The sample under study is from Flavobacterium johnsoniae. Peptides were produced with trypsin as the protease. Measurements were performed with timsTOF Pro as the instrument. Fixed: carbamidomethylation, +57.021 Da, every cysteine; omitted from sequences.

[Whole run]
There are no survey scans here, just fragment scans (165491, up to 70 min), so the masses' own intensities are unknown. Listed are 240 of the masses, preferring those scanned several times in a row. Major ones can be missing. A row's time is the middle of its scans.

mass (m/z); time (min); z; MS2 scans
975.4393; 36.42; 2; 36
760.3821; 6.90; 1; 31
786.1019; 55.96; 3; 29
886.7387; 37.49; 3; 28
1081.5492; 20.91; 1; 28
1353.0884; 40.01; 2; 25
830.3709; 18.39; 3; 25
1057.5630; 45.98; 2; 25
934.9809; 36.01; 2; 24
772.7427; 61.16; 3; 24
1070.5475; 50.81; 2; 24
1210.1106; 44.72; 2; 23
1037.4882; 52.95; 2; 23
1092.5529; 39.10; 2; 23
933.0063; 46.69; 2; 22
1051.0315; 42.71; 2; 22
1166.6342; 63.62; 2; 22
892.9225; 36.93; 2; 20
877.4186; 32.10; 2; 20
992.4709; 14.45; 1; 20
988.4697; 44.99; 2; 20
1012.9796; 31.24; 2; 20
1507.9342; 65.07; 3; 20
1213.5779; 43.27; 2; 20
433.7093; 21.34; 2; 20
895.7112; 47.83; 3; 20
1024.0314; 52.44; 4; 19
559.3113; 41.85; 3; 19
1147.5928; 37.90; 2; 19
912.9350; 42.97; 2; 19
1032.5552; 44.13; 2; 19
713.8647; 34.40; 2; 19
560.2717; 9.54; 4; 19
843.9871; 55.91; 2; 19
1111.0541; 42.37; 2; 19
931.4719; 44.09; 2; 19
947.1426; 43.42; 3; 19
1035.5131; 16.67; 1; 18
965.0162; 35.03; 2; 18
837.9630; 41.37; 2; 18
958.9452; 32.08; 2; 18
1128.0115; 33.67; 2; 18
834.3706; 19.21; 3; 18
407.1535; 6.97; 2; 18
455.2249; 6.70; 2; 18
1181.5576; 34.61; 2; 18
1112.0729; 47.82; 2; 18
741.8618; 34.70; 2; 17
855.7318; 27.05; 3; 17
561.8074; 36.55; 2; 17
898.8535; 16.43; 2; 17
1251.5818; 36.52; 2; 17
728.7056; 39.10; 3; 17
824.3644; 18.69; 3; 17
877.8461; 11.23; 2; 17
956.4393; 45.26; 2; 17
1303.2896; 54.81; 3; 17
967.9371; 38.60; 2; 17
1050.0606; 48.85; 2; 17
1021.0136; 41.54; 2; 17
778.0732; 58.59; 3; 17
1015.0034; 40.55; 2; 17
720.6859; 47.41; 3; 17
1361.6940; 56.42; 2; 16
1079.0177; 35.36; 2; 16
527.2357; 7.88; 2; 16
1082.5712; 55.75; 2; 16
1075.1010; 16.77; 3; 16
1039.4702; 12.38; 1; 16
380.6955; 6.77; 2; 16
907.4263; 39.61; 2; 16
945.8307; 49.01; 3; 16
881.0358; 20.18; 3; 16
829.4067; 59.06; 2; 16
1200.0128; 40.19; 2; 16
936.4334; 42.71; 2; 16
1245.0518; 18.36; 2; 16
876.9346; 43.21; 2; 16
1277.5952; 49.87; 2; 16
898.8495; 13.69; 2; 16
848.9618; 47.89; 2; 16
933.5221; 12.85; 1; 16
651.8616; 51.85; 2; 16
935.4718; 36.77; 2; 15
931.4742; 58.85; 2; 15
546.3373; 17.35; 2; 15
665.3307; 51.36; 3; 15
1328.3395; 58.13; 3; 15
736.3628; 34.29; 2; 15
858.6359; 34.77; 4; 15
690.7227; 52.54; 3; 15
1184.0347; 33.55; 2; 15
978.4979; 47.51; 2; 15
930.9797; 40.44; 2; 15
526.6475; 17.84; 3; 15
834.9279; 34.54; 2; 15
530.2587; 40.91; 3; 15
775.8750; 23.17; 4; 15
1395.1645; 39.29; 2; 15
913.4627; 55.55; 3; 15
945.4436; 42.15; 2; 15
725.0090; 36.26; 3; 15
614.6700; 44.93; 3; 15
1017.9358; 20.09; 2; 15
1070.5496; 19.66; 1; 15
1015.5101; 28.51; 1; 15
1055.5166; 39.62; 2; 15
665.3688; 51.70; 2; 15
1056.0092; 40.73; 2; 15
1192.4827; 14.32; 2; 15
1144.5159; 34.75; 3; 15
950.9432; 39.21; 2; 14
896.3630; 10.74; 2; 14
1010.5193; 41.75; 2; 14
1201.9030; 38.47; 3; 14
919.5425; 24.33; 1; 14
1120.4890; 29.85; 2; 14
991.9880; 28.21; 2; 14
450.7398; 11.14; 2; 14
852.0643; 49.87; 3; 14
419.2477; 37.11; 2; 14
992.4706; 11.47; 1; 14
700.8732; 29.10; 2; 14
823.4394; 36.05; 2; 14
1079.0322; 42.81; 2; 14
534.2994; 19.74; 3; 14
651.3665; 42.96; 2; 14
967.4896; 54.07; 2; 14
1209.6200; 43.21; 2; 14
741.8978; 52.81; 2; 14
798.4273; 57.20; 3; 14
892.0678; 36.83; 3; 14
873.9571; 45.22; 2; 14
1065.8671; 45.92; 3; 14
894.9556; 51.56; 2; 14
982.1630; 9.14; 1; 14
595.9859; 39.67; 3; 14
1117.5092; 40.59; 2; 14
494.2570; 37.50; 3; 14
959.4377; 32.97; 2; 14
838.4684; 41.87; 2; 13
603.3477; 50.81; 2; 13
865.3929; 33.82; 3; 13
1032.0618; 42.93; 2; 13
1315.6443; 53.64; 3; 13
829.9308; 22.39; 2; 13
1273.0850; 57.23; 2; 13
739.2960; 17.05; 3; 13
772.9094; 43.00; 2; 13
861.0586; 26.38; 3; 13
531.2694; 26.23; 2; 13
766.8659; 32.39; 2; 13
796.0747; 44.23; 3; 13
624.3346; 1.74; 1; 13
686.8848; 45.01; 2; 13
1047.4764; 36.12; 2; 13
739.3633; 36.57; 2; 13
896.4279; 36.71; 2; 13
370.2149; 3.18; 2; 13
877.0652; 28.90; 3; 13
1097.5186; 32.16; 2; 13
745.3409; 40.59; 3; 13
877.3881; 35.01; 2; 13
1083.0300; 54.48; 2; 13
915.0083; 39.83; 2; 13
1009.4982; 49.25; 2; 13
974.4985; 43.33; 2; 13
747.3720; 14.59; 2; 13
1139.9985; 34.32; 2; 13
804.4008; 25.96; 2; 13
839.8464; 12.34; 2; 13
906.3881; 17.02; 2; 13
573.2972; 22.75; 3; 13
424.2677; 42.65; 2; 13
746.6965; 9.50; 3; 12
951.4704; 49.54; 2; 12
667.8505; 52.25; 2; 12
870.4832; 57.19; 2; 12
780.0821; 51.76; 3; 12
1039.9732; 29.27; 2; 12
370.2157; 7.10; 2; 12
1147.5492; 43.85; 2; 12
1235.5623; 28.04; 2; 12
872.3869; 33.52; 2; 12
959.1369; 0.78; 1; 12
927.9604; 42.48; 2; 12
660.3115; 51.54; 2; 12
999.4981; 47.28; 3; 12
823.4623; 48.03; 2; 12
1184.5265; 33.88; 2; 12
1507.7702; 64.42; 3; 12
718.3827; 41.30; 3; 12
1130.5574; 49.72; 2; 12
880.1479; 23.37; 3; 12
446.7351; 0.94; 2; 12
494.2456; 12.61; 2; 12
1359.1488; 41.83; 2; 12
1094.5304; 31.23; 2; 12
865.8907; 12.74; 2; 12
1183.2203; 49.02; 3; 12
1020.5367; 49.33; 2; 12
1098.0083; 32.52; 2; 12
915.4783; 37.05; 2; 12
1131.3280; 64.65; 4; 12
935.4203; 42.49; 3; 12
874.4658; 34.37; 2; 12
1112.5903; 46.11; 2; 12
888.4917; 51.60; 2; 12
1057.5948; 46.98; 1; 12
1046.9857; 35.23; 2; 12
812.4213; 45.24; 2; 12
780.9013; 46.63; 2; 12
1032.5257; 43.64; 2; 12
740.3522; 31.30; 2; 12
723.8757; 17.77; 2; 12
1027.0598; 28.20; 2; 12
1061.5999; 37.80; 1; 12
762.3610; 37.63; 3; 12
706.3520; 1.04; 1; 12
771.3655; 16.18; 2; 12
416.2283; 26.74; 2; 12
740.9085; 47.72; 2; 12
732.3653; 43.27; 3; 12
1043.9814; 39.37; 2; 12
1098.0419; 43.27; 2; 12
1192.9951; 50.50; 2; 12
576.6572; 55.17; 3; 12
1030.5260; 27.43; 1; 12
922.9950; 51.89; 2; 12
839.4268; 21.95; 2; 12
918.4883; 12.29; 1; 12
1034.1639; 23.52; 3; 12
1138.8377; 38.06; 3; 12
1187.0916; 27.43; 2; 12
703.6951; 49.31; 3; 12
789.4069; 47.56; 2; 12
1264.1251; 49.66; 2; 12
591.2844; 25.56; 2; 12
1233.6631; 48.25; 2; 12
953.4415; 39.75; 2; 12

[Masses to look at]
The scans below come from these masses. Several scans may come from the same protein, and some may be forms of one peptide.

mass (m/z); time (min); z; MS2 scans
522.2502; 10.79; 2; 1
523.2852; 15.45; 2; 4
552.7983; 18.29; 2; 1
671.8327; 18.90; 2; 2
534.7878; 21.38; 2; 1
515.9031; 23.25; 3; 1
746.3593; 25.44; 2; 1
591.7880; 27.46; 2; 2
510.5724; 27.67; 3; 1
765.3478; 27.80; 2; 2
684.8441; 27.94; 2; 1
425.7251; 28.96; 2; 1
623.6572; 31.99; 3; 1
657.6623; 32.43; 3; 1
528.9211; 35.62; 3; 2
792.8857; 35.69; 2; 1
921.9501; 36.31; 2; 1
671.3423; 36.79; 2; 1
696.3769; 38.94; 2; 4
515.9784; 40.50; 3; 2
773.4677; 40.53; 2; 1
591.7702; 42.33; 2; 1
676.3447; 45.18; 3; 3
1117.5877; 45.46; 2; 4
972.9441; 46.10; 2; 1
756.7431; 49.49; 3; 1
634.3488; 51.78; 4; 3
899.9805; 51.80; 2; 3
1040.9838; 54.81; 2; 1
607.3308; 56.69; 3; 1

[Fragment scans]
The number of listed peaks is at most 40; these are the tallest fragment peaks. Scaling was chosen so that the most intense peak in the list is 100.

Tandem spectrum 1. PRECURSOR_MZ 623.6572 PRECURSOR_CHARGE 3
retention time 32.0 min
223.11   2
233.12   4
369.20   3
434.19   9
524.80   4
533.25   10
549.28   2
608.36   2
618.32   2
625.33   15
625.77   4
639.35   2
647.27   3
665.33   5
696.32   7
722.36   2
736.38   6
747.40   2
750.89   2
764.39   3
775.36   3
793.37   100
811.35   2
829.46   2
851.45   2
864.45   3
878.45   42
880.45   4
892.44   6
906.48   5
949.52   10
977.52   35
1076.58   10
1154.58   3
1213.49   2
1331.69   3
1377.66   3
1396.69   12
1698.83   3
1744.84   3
Rank 1: AAINAHSVNVVPYVN(deam)GDK
Estimated confidence: moderate
Next best: none close
From: Hypothetical lipoprotein (Fjoh_3180, A5FF18), if the peptide is right
Peak assignments:
m/z 434.19: y(4)
m/z 533.25: y(5)
m/z 665.33: b(7)
m/z 696.32: y(6)
m/z 764.39: b(8)
m/z 775.36: y(7)-H2O
m/z 793.37: y(7)
m/z 878.45: b(9)
m/z 892.44: y(8)
m/z 949.52: a(10)
m/z 977.52: b(10)
m/z 1076.58: b(11)

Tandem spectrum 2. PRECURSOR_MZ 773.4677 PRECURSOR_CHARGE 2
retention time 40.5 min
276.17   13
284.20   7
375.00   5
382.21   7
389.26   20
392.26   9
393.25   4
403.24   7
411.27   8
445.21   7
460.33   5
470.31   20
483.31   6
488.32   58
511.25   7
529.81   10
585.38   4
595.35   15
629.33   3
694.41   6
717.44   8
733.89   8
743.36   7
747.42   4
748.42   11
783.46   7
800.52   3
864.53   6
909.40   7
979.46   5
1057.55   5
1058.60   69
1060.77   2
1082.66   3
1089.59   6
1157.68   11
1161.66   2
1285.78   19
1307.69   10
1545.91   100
Rank 1: IFKVPTIVTTVAEK
Estimated confidence: strong
Next best: none close
From: Nicotinamidase-related amidase (SAMN05444388_10728, A0A1M5QGX3)
Peak assignments:
m/z 276.17: internal-FK
m/z 389.26: b(3)
m/z 470.31: b(4)-H2O
m/z 488.32: b(4)
m/z 529.81: y(10)^2
m/z 585.38: b(5)
m/z 747.42: y(7)
m/z 1058.60: y(10)
m/z 1082.66: b(10)-H2O
m/z 1157.68: y(11)
m/z 1285.78: y(12)

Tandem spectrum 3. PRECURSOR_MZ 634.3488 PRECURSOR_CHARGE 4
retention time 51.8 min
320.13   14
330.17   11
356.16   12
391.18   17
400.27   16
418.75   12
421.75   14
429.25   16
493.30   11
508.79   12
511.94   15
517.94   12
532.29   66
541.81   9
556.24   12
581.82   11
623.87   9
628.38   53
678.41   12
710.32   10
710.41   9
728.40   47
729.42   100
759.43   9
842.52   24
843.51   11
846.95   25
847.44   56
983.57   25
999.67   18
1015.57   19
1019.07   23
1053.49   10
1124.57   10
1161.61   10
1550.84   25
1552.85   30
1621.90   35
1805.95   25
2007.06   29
Rank 1: none found

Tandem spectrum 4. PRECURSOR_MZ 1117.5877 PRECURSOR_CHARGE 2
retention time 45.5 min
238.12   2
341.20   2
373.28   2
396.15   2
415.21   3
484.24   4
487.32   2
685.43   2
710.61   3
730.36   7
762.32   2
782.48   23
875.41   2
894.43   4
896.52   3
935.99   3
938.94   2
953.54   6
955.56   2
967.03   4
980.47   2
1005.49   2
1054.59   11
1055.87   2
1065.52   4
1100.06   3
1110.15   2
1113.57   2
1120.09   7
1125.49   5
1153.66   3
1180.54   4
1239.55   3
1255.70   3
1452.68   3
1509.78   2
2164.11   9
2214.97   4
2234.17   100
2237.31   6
Rank 1: ETALSLDYSTVTGNPPTGGLLK
Estimated confidence: very strong
Next best: none close
From: Hypothetical lipoprotein (Fjoh_3180, A5FF18)
Peak assignments:
m/z 373.28: y(3)
m/z 415.21: b(4)
m/z 484.24: b(5)-H2O
m/z 487.32: y(5)
m/z 685.43: y(7)
m/z 730.36: b(7)
m/z 782.48: y(8)
m/z 875.41: b(8)-H2O
m/z 896.52: y(9)
m/z 953.54: y(10)
m/z 967.03: y(19)^2
m/z 980.47: b(9)
m/z 1054.59: y(11)
m/z 1153.66: y(12)
m/z 1452.68: b(14)

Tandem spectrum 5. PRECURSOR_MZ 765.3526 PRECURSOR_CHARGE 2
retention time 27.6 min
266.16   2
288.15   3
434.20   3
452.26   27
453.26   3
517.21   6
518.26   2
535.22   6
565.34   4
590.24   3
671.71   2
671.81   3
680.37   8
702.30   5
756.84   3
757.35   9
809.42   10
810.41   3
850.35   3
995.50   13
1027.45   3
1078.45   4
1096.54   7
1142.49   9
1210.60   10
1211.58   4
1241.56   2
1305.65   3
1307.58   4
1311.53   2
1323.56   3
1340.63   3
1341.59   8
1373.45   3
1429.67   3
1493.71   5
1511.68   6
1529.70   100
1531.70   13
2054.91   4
Rank 1: TSMNTWEDIPAHK
Estimated confidence: very strong
Next best: none close
From: Nicotinamidase-related amidase (SAMN05444388_10728, A0A1M5QGX3)
Peak assignments:
m/z 452.26: y(4)
m/z 517.21: b(5)-H2O
m/z 535.22: b(5)
m/z 565.34: y(5)
m/z 680.37: y(6)
m/z 756.84: precursor-NH3^2
m/z 809.42: y(7)
m/z 850.35: b(7)
m/z 995.50: y(8)
m/z 1078.45: b(9)
m/z 1096.54: y(9)
m/z 1210.60: y(10)
m/z 1529.70: precursor

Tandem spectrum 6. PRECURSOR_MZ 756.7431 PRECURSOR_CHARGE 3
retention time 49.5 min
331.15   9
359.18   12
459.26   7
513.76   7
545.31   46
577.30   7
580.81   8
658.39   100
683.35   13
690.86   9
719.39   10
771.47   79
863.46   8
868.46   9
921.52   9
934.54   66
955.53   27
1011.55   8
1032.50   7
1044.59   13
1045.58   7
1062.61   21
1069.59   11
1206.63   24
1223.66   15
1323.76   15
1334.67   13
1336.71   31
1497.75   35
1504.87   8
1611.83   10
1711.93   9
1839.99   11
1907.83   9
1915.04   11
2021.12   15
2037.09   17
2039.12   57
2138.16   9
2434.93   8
Rank 1: MVQAGAHPITSLQYLLELQR
Estimated confidence: strong
Next best: none close
From: Nicotinamidase-related amidase (SAMN05444388_10728, A0A1M5QGX3)
Peak assignments:
m/z 359.18: b(3)
m/z 459.26: y(7)-NH3^2
m/z 545.31: y(4)
m/z 658.39: y(5)
m/z 771.47: y(6)
m/z 934.54: y(7)
m/z 955.53: y(17)^2
m/z 1044.59: y(8)-H2O
m/z 1045.58: y(8)-NH3
m/z 1062.61: y(8)
m/z 1206.63: b(12)
m/z 1334.67: b(13)
m/z 1497.75: b(14)
m/z 2021.12: y(18)-NH3

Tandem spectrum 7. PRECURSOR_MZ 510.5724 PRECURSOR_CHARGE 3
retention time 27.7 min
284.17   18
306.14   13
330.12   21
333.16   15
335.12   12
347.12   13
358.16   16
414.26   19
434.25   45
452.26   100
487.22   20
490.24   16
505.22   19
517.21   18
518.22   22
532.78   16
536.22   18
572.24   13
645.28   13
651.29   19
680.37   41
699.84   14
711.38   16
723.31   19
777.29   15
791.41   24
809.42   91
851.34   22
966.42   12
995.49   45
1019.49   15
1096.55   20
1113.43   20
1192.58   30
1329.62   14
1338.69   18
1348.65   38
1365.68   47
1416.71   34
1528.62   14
Same neutral mass as scan 5, in a different charge state and at about the same time. Recurring here: scan 5's y(4), y(6), y(7), y(8) and y(9).
Rank 1: TSMNTWEDIPAHK
Estimated confidence: very strong
Next best: none close
From: Nicotinamidase-related amidase (SAMN05444388_10728, A0A1M5QGX3)
Peak assignments:
m/z 284.17: y(2)
m/z 452.26: y(4)
m/z 517.21: b(5)-H2O
m/z 680.37: y(6)
m/z 791.41: y(7)-H2O
m/z 809.42: y(7)
m/z 995.49: y(8)
m/z 1096.55: y(9)
m/z 1192.58: y(10)-H2O

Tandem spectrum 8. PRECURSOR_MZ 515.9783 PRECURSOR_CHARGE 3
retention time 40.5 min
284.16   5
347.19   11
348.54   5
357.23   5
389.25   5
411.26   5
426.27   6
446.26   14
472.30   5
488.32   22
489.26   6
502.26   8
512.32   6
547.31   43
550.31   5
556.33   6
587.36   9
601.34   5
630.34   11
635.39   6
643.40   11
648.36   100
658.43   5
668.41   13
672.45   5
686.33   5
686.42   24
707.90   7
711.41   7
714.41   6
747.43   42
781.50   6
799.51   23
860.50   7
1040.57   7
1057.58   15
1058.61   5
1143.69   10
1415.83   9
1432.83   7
The same neutral mass as scan 2, at another charge and at about the same time. Recurring here: scan 2's b(3), b(4), y(7) and y(10).
Rank 1: IFKVPTIVTTVAEK
Estimated confidence: very strong
Next best: none close
From: Nicotinamidase-related amidase (SAMN05444388_10728, A0A1M5QGX3)
Peak assignments:
m/z 347.19: y(3)
m/z 389.25: b(3)
m/z 426.27: internal-KVPT
m/z 446.26: y(4)
m/z 488.32: b(4)
m/z 547.31: y(5)
m/z 630.34: y(6)-H2O
m/z 643.40: y(12)^2
m/z 648.36: y(6)
m/z 658.43: a(6)
m/z 668.41: b(6)-H2O
m/z 686.42: b(6)
m/z 747.43: y(7)
m/z 781.50: b(7)-H2O
m/z 799.51: b(7)
m/z 860.50: y(8)
m/z 1058.61: y(10)
m/z 1415.83: y(13)-NH3
m/z 1432.83: y(13)

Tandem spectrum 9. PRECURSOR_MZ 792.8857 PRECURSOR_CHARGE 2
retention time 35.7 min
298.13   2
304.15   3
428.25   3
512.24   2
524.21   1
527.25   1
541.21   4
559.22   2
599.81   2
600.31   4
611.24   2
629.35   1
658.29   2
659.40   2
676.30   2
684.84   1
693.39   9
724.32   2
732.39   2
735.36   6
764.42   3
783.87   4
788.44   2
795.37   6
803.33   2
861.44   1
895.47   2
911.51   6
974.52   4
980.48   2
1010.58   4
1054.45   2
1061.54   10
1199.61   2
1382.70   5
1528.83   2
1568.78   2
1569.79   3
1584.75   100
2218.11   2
Rank 1: DSPSHSLESIIDER
Estimated confidence: very strong
Next best: none close
From: LETM1-like protein (SAMN05444388_102318, A0A1M6XAK3)
Peak assignments:
m/z 524.21: b(5)
m/z 527.25: b(10)^2
m/z 599.81: y(10)^2
m/z 611.24: b(6)
m/z 724.32: b(7)
m/z 732.39: y(6)
m/z 735.36: y(13)^2
m/z 783.87: precursor-H2O^2
m/z 861.44: y(7)
m/z 974.52: y(8)
m/z 1061.54: y(9)
m/z 1382.70: y(12)
m/z 1584.75: precursor

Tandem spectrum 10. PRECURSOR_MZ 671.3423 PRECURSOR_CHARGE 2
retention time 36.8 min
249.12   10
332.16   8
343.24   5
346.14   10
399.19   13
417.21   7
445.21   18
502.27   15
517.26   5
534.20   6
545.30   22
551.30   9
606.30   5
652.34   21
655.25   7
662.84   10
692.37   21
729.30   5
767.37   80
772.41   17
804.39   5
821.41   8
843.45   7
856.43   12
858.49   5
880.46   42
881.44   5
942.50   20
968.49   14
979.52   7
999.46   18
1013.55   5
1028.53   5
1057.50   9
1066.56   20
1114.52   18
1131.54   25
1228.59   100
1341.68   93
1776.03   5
Rank 1: IPYFNYSNPVK
Estimated confidence: very strong
Next best: none close
From: LETM1-like protein (SAMN05444388_102318, A0A1M6XAK3)
Peak assignments:
m/z 343.24: y(3)
m/z 662.84: precursor-NH3^2
m/z 804.39: y(7)-NH3
m/z 821.41: y(7)
m/z 968.49: y(8)
m/z 999.46: b(8)
m/z 1114.52: y(9)-NH3
m/z 1131.54: y(9)
m/z 1228.59: y(10)
m/z 1341.68: precursor
Probable second peptide in the scan: EFSVIDTGGYVR, 2+, precursor 671.84. Ions: y(6) 652.34, y(7) 767.37, y(9) 979.52, y(10) 1066.56

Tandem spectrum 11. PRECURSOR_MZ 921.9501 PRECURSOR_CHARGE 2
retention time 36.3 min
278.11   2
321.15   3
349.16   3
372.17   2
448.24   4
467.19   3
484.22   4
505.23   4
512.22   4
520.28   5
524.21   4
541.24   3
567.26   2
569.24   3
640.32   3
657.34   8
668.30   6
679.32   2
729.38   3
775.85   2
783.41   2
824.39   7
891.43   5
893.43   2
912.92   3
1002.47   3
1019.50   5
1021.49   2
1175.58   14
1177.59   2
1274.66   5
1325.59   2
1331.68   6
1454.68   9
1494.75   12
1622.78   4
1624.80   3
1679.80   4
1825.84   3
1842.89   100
Rank 1: YGGAYGVGVQYAHEMLK
Estimated confidence: very strong
Next best: none close
From: Nicotinamidase-related amidase (SAMN05444388_10728, A0A1M5QGX3)
Peak assignments:
m/z 278.11: b(3)
m/z 512.22: b(5)
m/z 520.28: y(4)
m/z 541.24: a(6)
m/z 569.24: b(6)
m/z 640.32: y(5)-NH3
m/z 657.34: y(5)
m/z 668.30: b(7)
m/z 824.39: b(9)
m/z 891.43: y(7)
m/z 912.92: precursor-H2O^2
m/z 1002.47: y(8)-NH3
m/z 1019.50: y(8)
m/z 1175.58: y(10)
m/z 1274.66: y(11)
m/z 1331.68: y(12)
m/z 1494.75: y(13)
m/z 1622.78: y(15)
m/z 1679.80: y(16)
m/z 1842.89: precursor

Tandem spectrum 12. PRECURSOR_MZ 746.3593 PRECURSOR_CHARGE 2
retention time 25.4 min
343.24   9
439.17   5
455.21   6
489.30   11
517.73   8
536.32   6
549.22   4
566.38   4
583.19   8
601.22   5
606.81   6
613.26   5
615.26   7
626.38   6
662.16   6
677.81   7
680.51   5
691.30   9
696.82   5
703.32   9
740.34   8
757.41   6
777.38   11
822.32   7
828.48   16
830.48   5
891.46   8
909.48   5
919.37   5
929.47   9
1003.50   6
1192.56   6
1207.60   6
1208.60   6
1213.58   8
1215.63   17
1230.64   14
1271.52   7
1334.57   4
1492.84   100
Rank 1: HFYDQMTHSVVK
Estimated confidence: strong
Next best: none close
From: LETM1-like protein (SAMN05444388_102318, A0A1M6XAK3)
Peak assignments:
m/z 615.26: b(10)-NH3^2
m/z 677.81: y(11)^2
m/z 691.30: b(5)
m/z 822.32: b(6)
m/z 929.47: y(8)
m/z 1207.60: y(10)
m/z 1208.60: y(10) M+1

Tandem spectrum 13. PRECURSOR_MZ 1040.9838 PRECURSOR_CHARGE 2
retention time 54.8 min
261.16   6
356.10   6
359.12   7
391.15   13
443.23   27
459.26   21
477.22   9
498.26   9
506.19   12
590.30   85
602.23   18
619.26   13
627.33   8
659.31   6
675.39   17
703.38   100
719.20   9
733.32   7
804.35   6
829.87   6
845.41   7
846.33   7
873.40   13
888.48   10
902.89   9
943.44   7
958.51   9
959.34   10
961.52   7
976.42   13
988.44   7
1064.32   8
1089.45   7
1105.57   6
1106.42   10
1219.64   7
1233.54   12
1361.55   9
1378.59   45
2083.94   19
Rank 1: FIPTMLPSAFNENLDENE
Estimated confidence: very strong
Next best: none close
From: LETM1-like protein (SAMN05444388_102318, A0A1M6XAK3)
Peak assignments:
m/z 261.16: b(2)
m/z 359.12: internal-DEN
m/z 391.15: y(3)
m/z 459.26: b(4)
m/z 590.30: b(5)
m/z 602.23: y(5)-NH3
m/z 619.26: y(5)
m/z 675.39: a(6)
m/z 703.38: b(6)
m/z 958.51: b(9)
m/z 1105.57: b(10)
m/z 1106.42: y(9)-NH3
m/z 1219.64: b(11)
m/z 1361.55: y(12)-NH3
m/z 1378.59: y(12)

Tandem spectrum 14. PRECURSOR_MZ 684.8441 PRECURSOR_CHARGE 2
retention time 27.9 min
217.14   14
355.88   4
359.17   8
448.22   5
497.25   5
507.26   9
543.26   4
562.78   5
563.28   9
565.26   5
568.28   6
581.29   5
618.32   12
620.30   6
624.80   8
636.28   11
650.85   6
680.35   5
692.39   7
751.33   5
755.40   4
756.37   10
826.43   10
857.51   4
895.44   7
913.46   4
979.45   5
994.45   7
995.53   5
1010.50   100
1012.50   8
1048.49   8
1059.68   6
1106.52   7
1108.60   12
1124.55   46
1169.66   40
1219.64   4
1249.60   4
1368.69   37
Rank 1: MINPSAHGWIDK
Estimated confidence: very strong
Next best: none close
From: LETM1-like protein (SAMN05444388_102318, A0A1M6XAK3)
Peak assignments:
m/z 217.14: a(2)
m/z 448.22: y(8)-H2O^2
m/z 497.25: y(9)-NH3^2
m/z 543.26: b(5)
m/z 562.78: y(10)^2
m/z 618.32: y(5)
m/z 826.43: y(7)
m/z 895.44: y(8)-H2O
m/z 913.46: y(8)
m/z 994.45: b(9)
m/z 1010.50: y(9)
m/z 1106.52: y(10)-H2O
m/z 1124.55: y(10)
m/z 1219.64: y(11)-H2O

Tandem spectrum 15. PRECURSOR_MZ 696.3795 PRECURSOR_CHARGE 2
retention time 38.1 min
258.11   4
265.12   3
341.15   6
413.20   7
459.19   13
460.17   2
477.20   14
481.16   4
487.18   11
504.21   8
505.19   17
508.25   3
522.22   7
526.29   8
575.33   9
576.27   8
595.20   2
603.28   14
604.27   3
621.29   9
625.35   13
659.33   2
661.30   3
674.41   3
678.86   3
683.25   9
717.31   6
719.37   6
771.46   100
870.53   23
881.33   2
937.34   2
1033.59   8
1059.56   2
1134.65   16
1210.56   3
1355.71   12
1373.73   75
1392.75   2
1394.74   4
Rank 1: QETYVPVTDLVK
Estimated confidence: strong
Next best: none close
From: Nicotinamidase-related amidase (SAMN05444388_10728, A0A1M5QGX3)
Peak assignments:
m/z 258.11: b(2)
m/z 265.12: internal-TY
m/z 341.15: b(3)-H2O
m/z 504.21: b(4)-H2O
m/z 505.19: b(4)-NH3
m/z 522.22: b(4)
m/z 526.29: internal-PVTDL
m/z 603.28: b(5)-H2O
m/z 604.27: b(5)-NH3
m/z 621.29: b(5)
m/z 625.35: internal-PVTDLV
m/z 674.41: y(6)
m/z 771.46: y(7)
m/z 870.53: y(8)
m/z 1033.59: y(9)
m/z 1134.65: y(10)

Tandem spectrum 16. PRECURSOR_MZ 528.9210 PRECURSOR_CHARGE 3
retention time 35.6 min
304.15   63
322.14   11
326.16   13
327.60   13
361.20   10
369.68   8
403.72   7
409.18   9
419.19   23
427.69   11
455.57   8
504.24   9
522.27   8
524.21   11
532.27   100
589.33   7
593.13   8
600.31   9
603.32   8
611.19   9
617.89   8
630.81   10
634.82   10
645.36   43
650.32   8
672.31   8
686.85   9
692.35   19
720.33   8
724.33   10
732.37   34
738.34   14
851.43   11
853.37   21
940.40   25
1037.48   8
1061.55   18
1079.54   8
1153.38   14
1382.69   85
Same neutral mass as scan 9, in a different charge state and at about the same time. Shared peaks include scan 9's b(5), b(7), y(9) and y(12).
Rank 1: DSPSHSLESIIDER
Estimated confidence: very strong
Next best: none close
From: LETM1-like protein (SAMN05444388_102318, A0A1M6XAK3)
Peak assignments:
m/z 419.19: y(3)
m/z 522.27: y(9)-H2O^2
m/z 524.21: b(5)
m/z 532.27: y(4)
m/z 634.82: y(11)-NH3^2
m/z 645.36: y(5)
m/z 724.33: b(7)
m/z 853.37: b(8)
m/z 940.40: b(9)
m/z 1061.55: y(9)
m/z 1382.69: y(12)

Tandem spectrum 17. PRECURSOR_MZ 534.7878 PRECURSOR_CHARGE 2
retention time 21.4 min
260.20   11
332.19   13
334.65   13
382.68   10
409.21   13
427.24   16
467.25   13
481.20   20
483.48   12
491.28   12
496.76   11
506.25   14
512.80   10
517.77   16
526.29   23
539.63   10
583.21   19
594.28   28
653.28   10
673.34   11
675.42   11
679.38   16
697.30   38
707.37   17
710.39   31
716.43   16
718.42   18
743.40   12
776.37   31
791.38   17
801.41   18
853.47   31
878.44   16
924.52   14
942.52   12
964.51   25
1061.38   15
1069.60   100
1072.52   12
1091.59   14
Rank 1: SQHDDLLIK
Estimated confidence: very strong
Next best: none close
From: LETM1-like protein (SAMN05444388_102318, A0A1M6XAK3)
Peak assignments:
m/z 260.20: y(2)
m/z 427.24: y(7)^2
m/z 491.28: y(8)^2
m/z 583.21: b(5)
m/z 716.43: y(6)
m/z 791.38: b(7)-H2O
m/z 853.47: y(7)
m/z 964.51: y(8)-NH3

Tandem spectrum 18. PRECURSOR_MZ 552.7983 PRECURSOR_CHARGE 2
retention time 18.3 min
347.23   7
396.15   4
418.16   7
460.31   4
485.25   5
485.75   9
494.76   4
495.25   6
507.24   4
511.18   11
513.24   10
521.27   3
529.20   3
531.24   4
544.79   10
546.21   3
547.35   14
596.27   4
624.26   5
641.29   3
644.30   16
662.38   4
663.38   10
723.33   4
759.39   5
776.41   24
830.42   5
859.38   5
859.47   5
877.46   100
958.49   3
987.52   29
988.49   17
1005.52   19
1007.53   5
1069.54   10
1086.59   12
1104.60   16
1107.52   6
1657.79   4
Rank 1: VQTNDSIISK
Estimated confidence: very strong
Next best: none close
From: LETM1-like protein (SAMN05444388_102318, A0A1M6XAK3)
Peak assignments:
m/z 347.23: y(3)
m/z 418.16: internal-TNDS
m/z 460.31: y(4)
m/z 547.35: y(5)
m/z 662.38: y(6)
m/z 759.39: y(7)-NH3
m/z 776.41: y(7)
m/z 877.46: y(8)
m/z 958.49: b(9)
m/z 987.52: y(9)-H2O
m/z 988.49: y(9)-NH3
m/z 1005.52: y(9)
m/z 1104.60: precursor

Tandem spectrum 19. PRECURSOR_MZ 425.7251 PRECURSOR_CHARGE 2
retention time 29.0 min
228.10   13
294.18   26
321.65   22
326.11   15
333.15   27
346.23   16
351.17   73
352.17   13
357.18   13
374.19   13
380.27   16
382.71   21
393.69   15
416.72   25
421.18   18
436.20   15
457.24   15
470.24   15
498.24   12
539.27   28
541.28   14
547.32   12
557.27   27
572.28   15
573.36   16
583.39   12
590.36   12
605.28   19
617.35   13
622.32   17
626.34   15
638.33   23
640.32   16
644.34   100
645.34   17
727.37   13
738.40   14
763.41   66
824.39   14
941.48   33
Rank 1: no peptide assigned

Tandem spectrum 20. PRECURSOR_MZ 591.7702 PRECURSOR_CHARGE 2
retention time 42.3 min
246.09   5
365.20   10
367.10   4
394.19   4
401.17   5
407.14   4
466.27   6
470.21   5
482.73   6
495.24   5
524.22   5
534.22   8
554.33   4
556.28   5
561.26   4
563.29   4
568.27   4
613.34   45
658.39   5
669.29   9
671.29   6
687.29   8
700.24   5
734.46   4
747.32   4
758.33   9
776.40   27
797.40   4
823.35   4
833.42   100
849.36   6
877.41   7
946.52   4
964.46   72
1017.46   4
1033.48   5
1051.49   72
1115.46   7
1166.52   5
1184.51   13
Rank 1: MSMGYFTFAK
Estimated confidence: very strong
Next best: none close
From: Hypothetical lipoprotein (Fjoh_3180, A5FF18)
Peak assignments:
m/z 407.14: b(4)
m/z 466.27: y(4)
m/z 482.73: y(8)^2
m/z 613.34: y(5)
m/z 776.40: y(6)
m/z 833.42: y(7)
m/z 964.46: y(8)
m/z 1033.48: y(9)-H2O
m/z 1051.49: y(9)

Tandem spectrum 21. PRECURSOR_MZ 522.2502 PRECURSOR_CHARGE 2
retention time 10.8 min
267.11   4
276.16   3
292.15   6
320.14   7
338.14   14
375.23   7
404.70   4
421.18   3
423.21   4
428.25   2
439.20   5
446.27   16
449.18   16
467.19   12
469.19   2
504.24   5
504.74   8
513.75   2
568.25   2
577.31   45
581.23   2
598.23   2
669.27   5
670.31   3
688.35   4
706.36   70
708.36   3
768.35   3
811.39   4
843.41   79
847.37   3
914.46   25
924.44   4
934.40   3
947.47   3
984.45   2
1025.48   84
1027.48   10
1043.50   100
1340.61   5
Rank 1: EAHEMAVTR
Estimated confidence: very strong
Next best: none close
From: Nicotinamidase-related amidase (SAMN05444388_10728, A0A1M5QGX3)
Peak assignments:
m/z 267.11: internal-HE
m/z 320.14: b(3)-H2O
m/z 338.14: b(3)
m/z 375.23: y(3)
m/z 439.20: a(4)
m/z 446.27: y(4)
m/z 449.18: b(4)-H2O
m/z 467.19: b(4)
m/z 469.19: internal-AHEM
m/z 577.31: y(5)
m/z 598.23: b(5)
m/z 669.27: b(6)
m/z 688.35: y(6)-H2O
m/z 706.36: y(6)
m/z 843.41: y(7)
m/z 1043.50: precursor

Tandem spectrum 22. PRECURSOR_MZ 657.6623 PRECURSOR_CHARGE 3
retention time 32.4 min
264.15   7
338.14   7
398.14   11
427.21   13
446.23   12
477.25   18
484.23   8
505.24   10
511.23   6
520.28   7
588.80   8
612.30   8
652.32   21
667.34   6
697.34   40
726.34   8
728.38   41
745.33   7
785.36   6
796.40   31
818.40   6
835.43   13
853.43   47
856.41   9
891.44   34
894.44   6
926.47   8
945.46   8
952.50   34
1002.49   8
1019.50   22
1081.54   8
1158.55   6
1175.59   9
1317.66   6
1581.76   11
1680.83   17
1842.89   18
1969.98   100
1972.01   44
Compared with scan 11, the neutral mass is about 128.08 Da heavier. The peaks in common include that scan's y(4), y(7), y(8) and y(10). Moved by the same mass: scan 11's b(6) to 697.34 (b(7) here), b(7) to 796.40 (b(8) here).
Rank 1: KYGGAYGVGVQYAHEMLK
Estimated confidence: very strong
Next best: none close
From: Nicotinamidase-related amidase (SAMN05444388_10728, A0A1M5QGX3)
Peak assignments:
m/z 427.21: b(9)^2
m/z 446.23: y(7)^2
m/z 477.25: b(5)
m/z 511.23: internal-HEML
m/z 520.28: y(4)
m/z 697.34: b(7)
m/z 726.34: b(14)^2
m/z 728.38: y(6)
m/z 796.40: b(8)
m/z 853.43: b(9)
m/z 856.41: b(16)^2
m/z 891.44: y(7)
m/z 952.50: b(10)
m/z 1002.49: y(8)-NH3
m/z 1019.50: y(8)
m/z 1158.55: y(10)-NH3
m/z 1175.59: y(10)
m/z 1842.89: y(17)

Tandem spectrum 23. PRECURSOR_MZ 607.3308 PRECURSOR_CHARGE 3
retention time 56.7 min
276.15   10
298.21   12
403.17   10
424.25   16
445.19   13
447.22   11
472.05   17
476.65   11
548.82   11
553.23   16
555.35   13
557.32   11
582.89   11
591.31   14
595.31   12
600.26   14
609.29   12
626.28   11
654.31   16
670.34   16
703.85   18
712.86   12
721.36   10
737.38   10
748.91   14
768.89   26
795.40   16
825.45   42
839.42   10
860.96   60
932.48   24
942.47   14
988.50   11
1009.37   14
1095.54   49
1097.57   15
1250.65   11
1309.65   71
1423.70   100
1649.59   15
Rank 1: VALLNTLYHVFCLEK
Estimated confidence: very strong
Next best: none close
From: LETM1-like protein (SAMN05444388_102318, A0A1M6XAK3)
Peak assignments:
m/z 298.21: internal-ALL
m/z 703.85: y(11)-NH3^2
m/z 768.89: y(12)^2
m/z 795.40: y(6)
m/z 825.45: y(13)^2
m/z 860.96: y(14)^2
m/z 932.48: y(7)
m/z 1095.54: y(8)
m/z 1309.65: y(10)
m/z 1423.70: y(11)

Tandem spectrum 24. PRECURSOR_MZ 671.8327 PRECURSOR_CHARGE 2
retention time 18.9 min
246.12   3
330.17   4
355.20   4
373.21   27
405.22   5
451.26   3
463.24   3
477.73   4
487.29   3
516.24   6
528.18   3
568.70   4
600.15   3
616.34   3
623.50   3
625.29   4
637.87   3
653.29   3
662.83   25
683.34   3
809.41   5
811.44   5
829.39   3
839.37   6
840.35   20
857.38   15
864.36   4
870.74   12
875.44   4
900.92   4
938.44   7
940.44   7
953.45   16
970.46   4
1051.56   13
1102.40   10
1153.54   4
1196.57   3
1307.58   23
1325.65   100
Rank 1: QYLEHGEIPEK
Estimated confidence: very strong
Next best: none close
From: LETM1-like protein (SAMN05444388_102318, A0A1M6XAK3)
Peak assignments:
m/z 355.20: y(3)-H2O
m/z 373.21: y(3)
m/z 405.22: b(3)
m/z 516.24: b(4)-H2O
m/z 662.83: precursor-H2O^2
m/z 809.41: y(7)
m/z 829.39: a(7)
m/z 839.37: b(7)-H2O
m/z 840.35: b(7)-NH3
m/z 857.38: b(7)
m/z 938.44: y(8)
m/z 953.45: b(8)-NH3
m/z 970.46: b(8)
m/z 1051.56: y(9)
m/z 1196.57: b(10)

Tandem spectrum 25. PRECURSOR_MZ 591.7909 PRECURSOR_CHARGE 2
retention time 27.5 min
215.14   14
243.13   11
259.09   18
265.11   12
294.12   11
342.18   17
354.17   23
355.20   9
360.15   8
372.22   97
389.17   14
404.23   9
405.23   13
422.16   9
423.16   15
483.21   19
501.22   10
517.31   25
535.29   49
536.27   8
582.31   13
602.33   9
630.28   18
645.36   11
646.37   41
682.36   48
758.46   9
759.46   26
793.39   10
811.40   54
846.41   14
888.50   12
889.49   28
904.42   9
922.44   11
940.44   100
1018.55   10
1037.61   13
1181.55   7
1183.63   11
Rank 1: EIEEFYPQK
Estimated confidence: very strong
Next best: none close
From: Nicotinamidase-related amidase (SAMN05444388_10728, A0A1M5QGX3)
Peak assignments:
m/z 215.14: a(2)
m/z 259.09: internal-EE
m/z 354.17: b(3)-H2O
m/z 355.20: y(3)-NH3
m/z 372.22: y(3)
m/z 483.21: b(4)-H2O
m/z 501.22: b(4)
m/z 535.29: y(4)
m/z 630.28: b(5)-H2O
m/z 682.36: y(5)
m/z 793.39: y(6)-H2O
m/z 811.40: y(6)
m/z 922.44: y(7)-H2O
m/z 940.44: y(7)
Probable second peptide in the scan: YEELQITAGR, 2+, precursor 590.30. Ions: y(4) 404.23, b(3) 422.16, y(5) 517.31, y(6) 645.36

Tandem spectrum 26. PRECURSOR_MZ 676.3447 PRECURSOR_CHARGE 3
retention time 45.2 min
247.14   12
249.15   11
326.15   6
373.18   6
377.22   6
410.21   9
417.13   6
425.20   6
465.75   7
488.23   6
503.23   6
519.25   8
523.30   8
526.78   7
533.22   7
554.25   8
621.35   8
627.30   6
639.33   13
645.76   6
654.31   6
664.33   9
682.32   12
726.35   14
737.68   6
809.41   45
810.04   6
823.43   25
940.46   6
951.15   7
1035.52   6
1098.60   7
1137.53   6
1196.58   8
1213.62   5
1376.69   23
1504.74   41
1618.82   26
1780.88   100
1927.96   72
Rank 1: VFYLGAYDKFPSTLDYK
Estimated confidence: very strong
Next best: none close
From: Hypothetical lipoprotein (Fjoh_3180, A5FF18)
Peak assignments:
m/z 247.14: b(2)
m/z 410.21: b(3)
m/z 425.20: y(3)
m/z 523.30: b(4)
m/z 639.33: y(5)
m/z 726.35: y(6)
m/z 809.41: y(14)^2
m/z 823.43: y(7)
m/z 1098.60: y(9)
m/z 1196.58: y(10)-NH3
m/z 1213.62: y(10)
m/z 1376.69: y(11)
m/z 1504.74: y(13)
m/z 1780.88: y(15)
m/z 1927.96: y(16)

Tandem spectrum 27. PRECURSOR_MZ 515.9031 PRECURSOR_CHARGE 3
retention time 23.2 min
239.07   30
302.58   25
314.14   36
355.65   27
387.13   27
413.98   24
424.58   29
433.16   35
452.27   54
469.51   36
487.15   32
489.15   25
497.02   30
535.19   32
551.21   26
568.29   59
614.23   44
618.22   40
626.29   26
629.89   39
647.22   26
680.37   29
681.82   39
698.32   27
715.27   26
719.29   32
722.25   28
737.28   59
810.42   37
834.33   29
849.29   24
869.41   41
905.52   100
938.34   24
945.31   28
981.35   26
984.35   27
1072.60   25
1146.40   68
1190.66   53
Against scan 5, the neutral mass is about 16.00 Da heavier. The peaks in common include scan 5's y(4) and y(6). Moved by the same mass: scan 5's b(5) to 551.21.
Rank 1: TSM(ox)NTWEDIPAHK
Estimated confidence: strong
Next best: none close
From: Nicotinamidase-related amidase (SAMN05444388_10728, A0A1M5QGX3)
Peak assignments:
m/z 452.27: y(4)
m/z 551.21: b(5)
m/z 680.37: y(6)
m/z 719.29: b(6)-H2O
m/z 737.28: b(6)
m/z 849.29: b(7)-NH3
m/z 981.35: b(8)

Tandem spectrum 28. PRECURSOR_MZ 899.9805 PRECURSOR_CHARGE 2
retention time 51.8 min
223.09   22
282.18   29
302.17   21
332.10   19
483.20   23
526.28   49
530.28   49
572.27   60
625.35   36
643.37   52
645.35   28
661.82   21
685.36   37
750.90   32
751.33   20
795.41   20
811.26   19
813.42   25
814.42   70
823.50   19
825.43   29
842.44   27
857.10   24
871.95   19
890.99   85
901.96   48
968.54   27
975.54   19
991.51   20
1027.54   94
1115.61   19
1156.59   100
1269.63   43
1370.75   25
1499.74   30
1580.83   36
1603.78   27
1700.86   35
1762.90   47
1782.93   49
Rank 1: VTVETLETLQLDYFK
Estimated confidence: very strong
Next best: none close
From: LETM1-like protein (SAMN05444388_102318, A0A1M6XAK3)
Peak assignments:
m/z 282.18: b(3)-H2O
m/z 530.28: b(5)
m/z 572.27: y(4)
m/z 625.35: b(6)-H2O
m/z 643.37: b(6)
m/z 685.36: y(5)
m/z 795.41: y(6)-H2O
m/z 813.42: y(6)
m/z 968.54: b(9)-H2O
m/z 1027.54: y(8)
m/z 1156.59: y(9)
m/z 1499.74: y(12)
m/z 1580.83: y(13)-H2O

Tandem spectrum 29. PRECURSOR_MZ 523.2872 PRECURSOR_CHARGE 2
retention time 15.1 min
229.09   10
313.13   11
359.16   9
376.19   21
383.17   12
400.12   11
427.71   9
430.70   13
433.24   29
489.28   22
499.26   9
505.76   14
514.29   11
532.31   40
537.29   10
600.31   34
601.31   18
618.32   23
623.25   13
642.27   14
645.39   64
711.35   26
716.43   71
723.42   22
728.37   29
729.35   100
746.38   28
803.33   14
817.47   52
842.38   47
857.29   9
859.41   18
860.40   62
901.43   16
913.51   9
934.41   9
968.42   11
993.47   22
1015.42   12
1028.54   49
Rank 1: NNTALVAGASK
Estimated confidence: very strong
Next best: none close
From: Nicotinamidase-related amidase (SAMN05444388_10728, A0A1M5QGX3)
Peak assignments:
m/z 229.09: b(2)
m/z 383.17: b(4)-H2O
m/z 433.24: y(5)
m/z 532.31: y(6)
m/z 645.39: y(7)
m/z 716.43: y(8)
m/z 817.47: y(9)
m/z 913.51: y(10)-H2O

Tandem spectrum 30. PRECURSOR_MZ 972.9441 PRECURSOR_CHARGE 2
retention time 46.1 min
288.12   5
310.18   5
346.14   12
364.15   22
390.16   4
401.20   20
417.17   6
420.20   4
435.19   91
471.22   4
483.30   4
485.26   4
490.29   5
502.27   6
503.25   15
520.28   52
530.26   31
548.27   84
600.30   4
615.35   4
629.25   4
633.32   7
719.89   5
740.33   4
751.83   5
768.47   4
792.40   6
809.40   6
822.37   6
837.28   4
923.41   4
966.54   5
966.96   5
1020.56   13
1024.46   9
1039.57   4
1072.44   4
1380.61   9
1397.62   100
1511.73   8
Rank 1: FSEAIPFETTDSFYYK
Estimated confidence: very strong
Next best: none close
From: LETM1-like protein (SAMN05444388_102318, A0A1M6XAK3)
Peak assignments:
m/z 288.12: internal-SEA
m/z 310.18: y(2)
m/z 346.14: b(3)-H2O
m/z 364.15: b(3)
m/z 417.17: b(4)-H2O
m/z 435.19: b(4)
m/z 520.28: a(5)
m/z 530.26: b(5)-H2O
m/z 548.27: b(5)
m/z 792.40: b(7)
m/z 822.37: y(6)
m/z 923.41: y(7)
m/z 1024.46: y(8)
m/z 1380.61: y(11)-NH3
m/z 1397.62: y(11)

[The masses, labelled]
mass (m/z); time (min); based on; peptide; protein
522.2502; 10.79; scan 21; EAHEMAVTR; Nicotinamidase-related amidase (A0A1M5QGX3)
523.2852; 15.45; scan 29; NNTALVAGASK; Nicotinamidase-related amidase (A0A1M5QGX3)
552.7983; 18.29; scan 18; VQTNDSIISK; LETM1-like protein (A0A1M6XAK3)
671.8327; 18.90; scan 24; QYLEHGEIPEK; LETM1-like protein (A0A1M6XAK3)
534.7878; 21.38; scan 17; SQHDDLLIK; LETM1-like protein (A0A1M6XAK3)
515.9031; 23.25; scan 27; TSM(ox)NTWEDIPAHK; Nicotinamidase-related amidase (A0A1M5QGX3)
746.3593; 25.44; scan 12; HFYDQMTHSVVK; LETM1-like protein (A0A1M6XAK3)
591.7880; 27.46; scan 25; EIEEFYPQK; Nicotinamidase-related amidase (A0A1M5QGX3)
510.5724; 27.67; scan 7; TSMNTWEDIPAHK; Nicotinamidase-related amidase (A0A1M5QGX3)
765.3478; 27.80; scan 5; TSMNTWEDIPAHK; Nicotinamidase-related amidase (A0A1M5QGX3)
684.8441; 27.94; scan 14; MINPSAHGWIDK; LETM1-like protein (A0A1M6XAK3)
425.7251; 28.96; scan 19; unknown; -
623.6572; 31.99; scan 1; AAINAHSVNVVPYVN(deam)GDK (uncertain); Hypothetical lipoprotein (A5FF18), if the peptide is right
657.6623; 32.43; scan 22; KYGGAYGVGVQYAHEMLK; Nicotinamidase-related amidase (A0A1M5QGX3)
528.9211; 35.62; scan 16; DSPSHSLESIIDER; LETM1-like protein (A0A1M6XAK3)
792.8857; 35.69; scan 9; DSPSHSLESIIDER; LETM1-like protein (A0A1M6XAK3)
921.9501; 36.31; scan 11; YGGAYGVGVQYAHEMLK; Nicotinamidase-related amidase (A0A1M5QGX3)
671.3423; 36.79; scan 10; IPYFNYSNPVK; LETM1-like protein (A0A1M6XAK3)
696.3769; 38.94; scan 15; QETYVPVTDLVK; Nicotinamidase-related amidase (A0A1M5QGX3)
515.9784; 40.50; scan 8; IFKVPTIVTTVAEK; Nicotinamidase-related amidase (A0A1M5QGX3)
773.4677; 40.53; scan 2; IFKVPTIVTTVAEK; Nicotinamidase-related amidase (A0A1M5QGX3)
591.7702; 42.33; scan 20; MSMGYFTFAK; Hypothetical lipoprotein (A5FF18)
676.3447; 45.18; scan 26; VFYLGAYDKFPSTLDYK; Hypothetical lipoprotein (A5FF18)
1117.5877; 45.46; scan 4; ETALSLDYSTVTGNPPTGGLLK; Hypothetical lipoprotein (A5FF18)
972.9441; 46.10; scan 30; FSEAIPFETTDSFYYK; LETM1-like protein (A0A1M6XAK3)
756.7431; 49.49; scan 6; MVQAGAHPITSLQYLLELQR; Nicotinamidase-related amidase (A0A1M5QGX3)
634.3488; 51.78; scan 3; unknown; -
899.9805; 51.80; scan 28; VTVETLETLQLDYFK; LETM1-like protein (A0A1M6XAK3)
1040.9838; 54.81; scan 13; FIPTMLPSAFNENLDENE; LETM1-like protein (A0A1M6XAK3)
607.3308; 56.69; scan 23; VALLNTLYHVFCLEK; LETM1-like protein (A0A1M6XAK3)

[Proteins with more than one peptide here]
- Scans 2, 5, 6, 7, 8, 11, 15, 21, 22, 25, 27 and 29: 9 peptides of Nicotinamidase-related amidase (SAMN05444388_10728, A0A1M5QGX3). These scans cover residues 57-81, 90-98, 106-118, 166-194 and 199-228 of its 229 residues.
- Scans 4, 20 and 26: 3 peptides of Hypothetical lipoprotein (Fjoh_3180, A5FF18). These scans cover residues 56-72, 229-238 and 251-272 of its 407 residues. Scan 1 may belong here too.
- Scans 9, 10, 12, 13, 14, 16, 17, 18, 23, 24, 28 and 30: 11 peptides of LETM1-like protein (SAMN05444388_102318, A0A1M6XAK3). These scans cover residues 1-12, 19-34, 67-81, 115-138, 158-168, 192-200, 214-228, 290-312 and 383-400 of its 400 residues.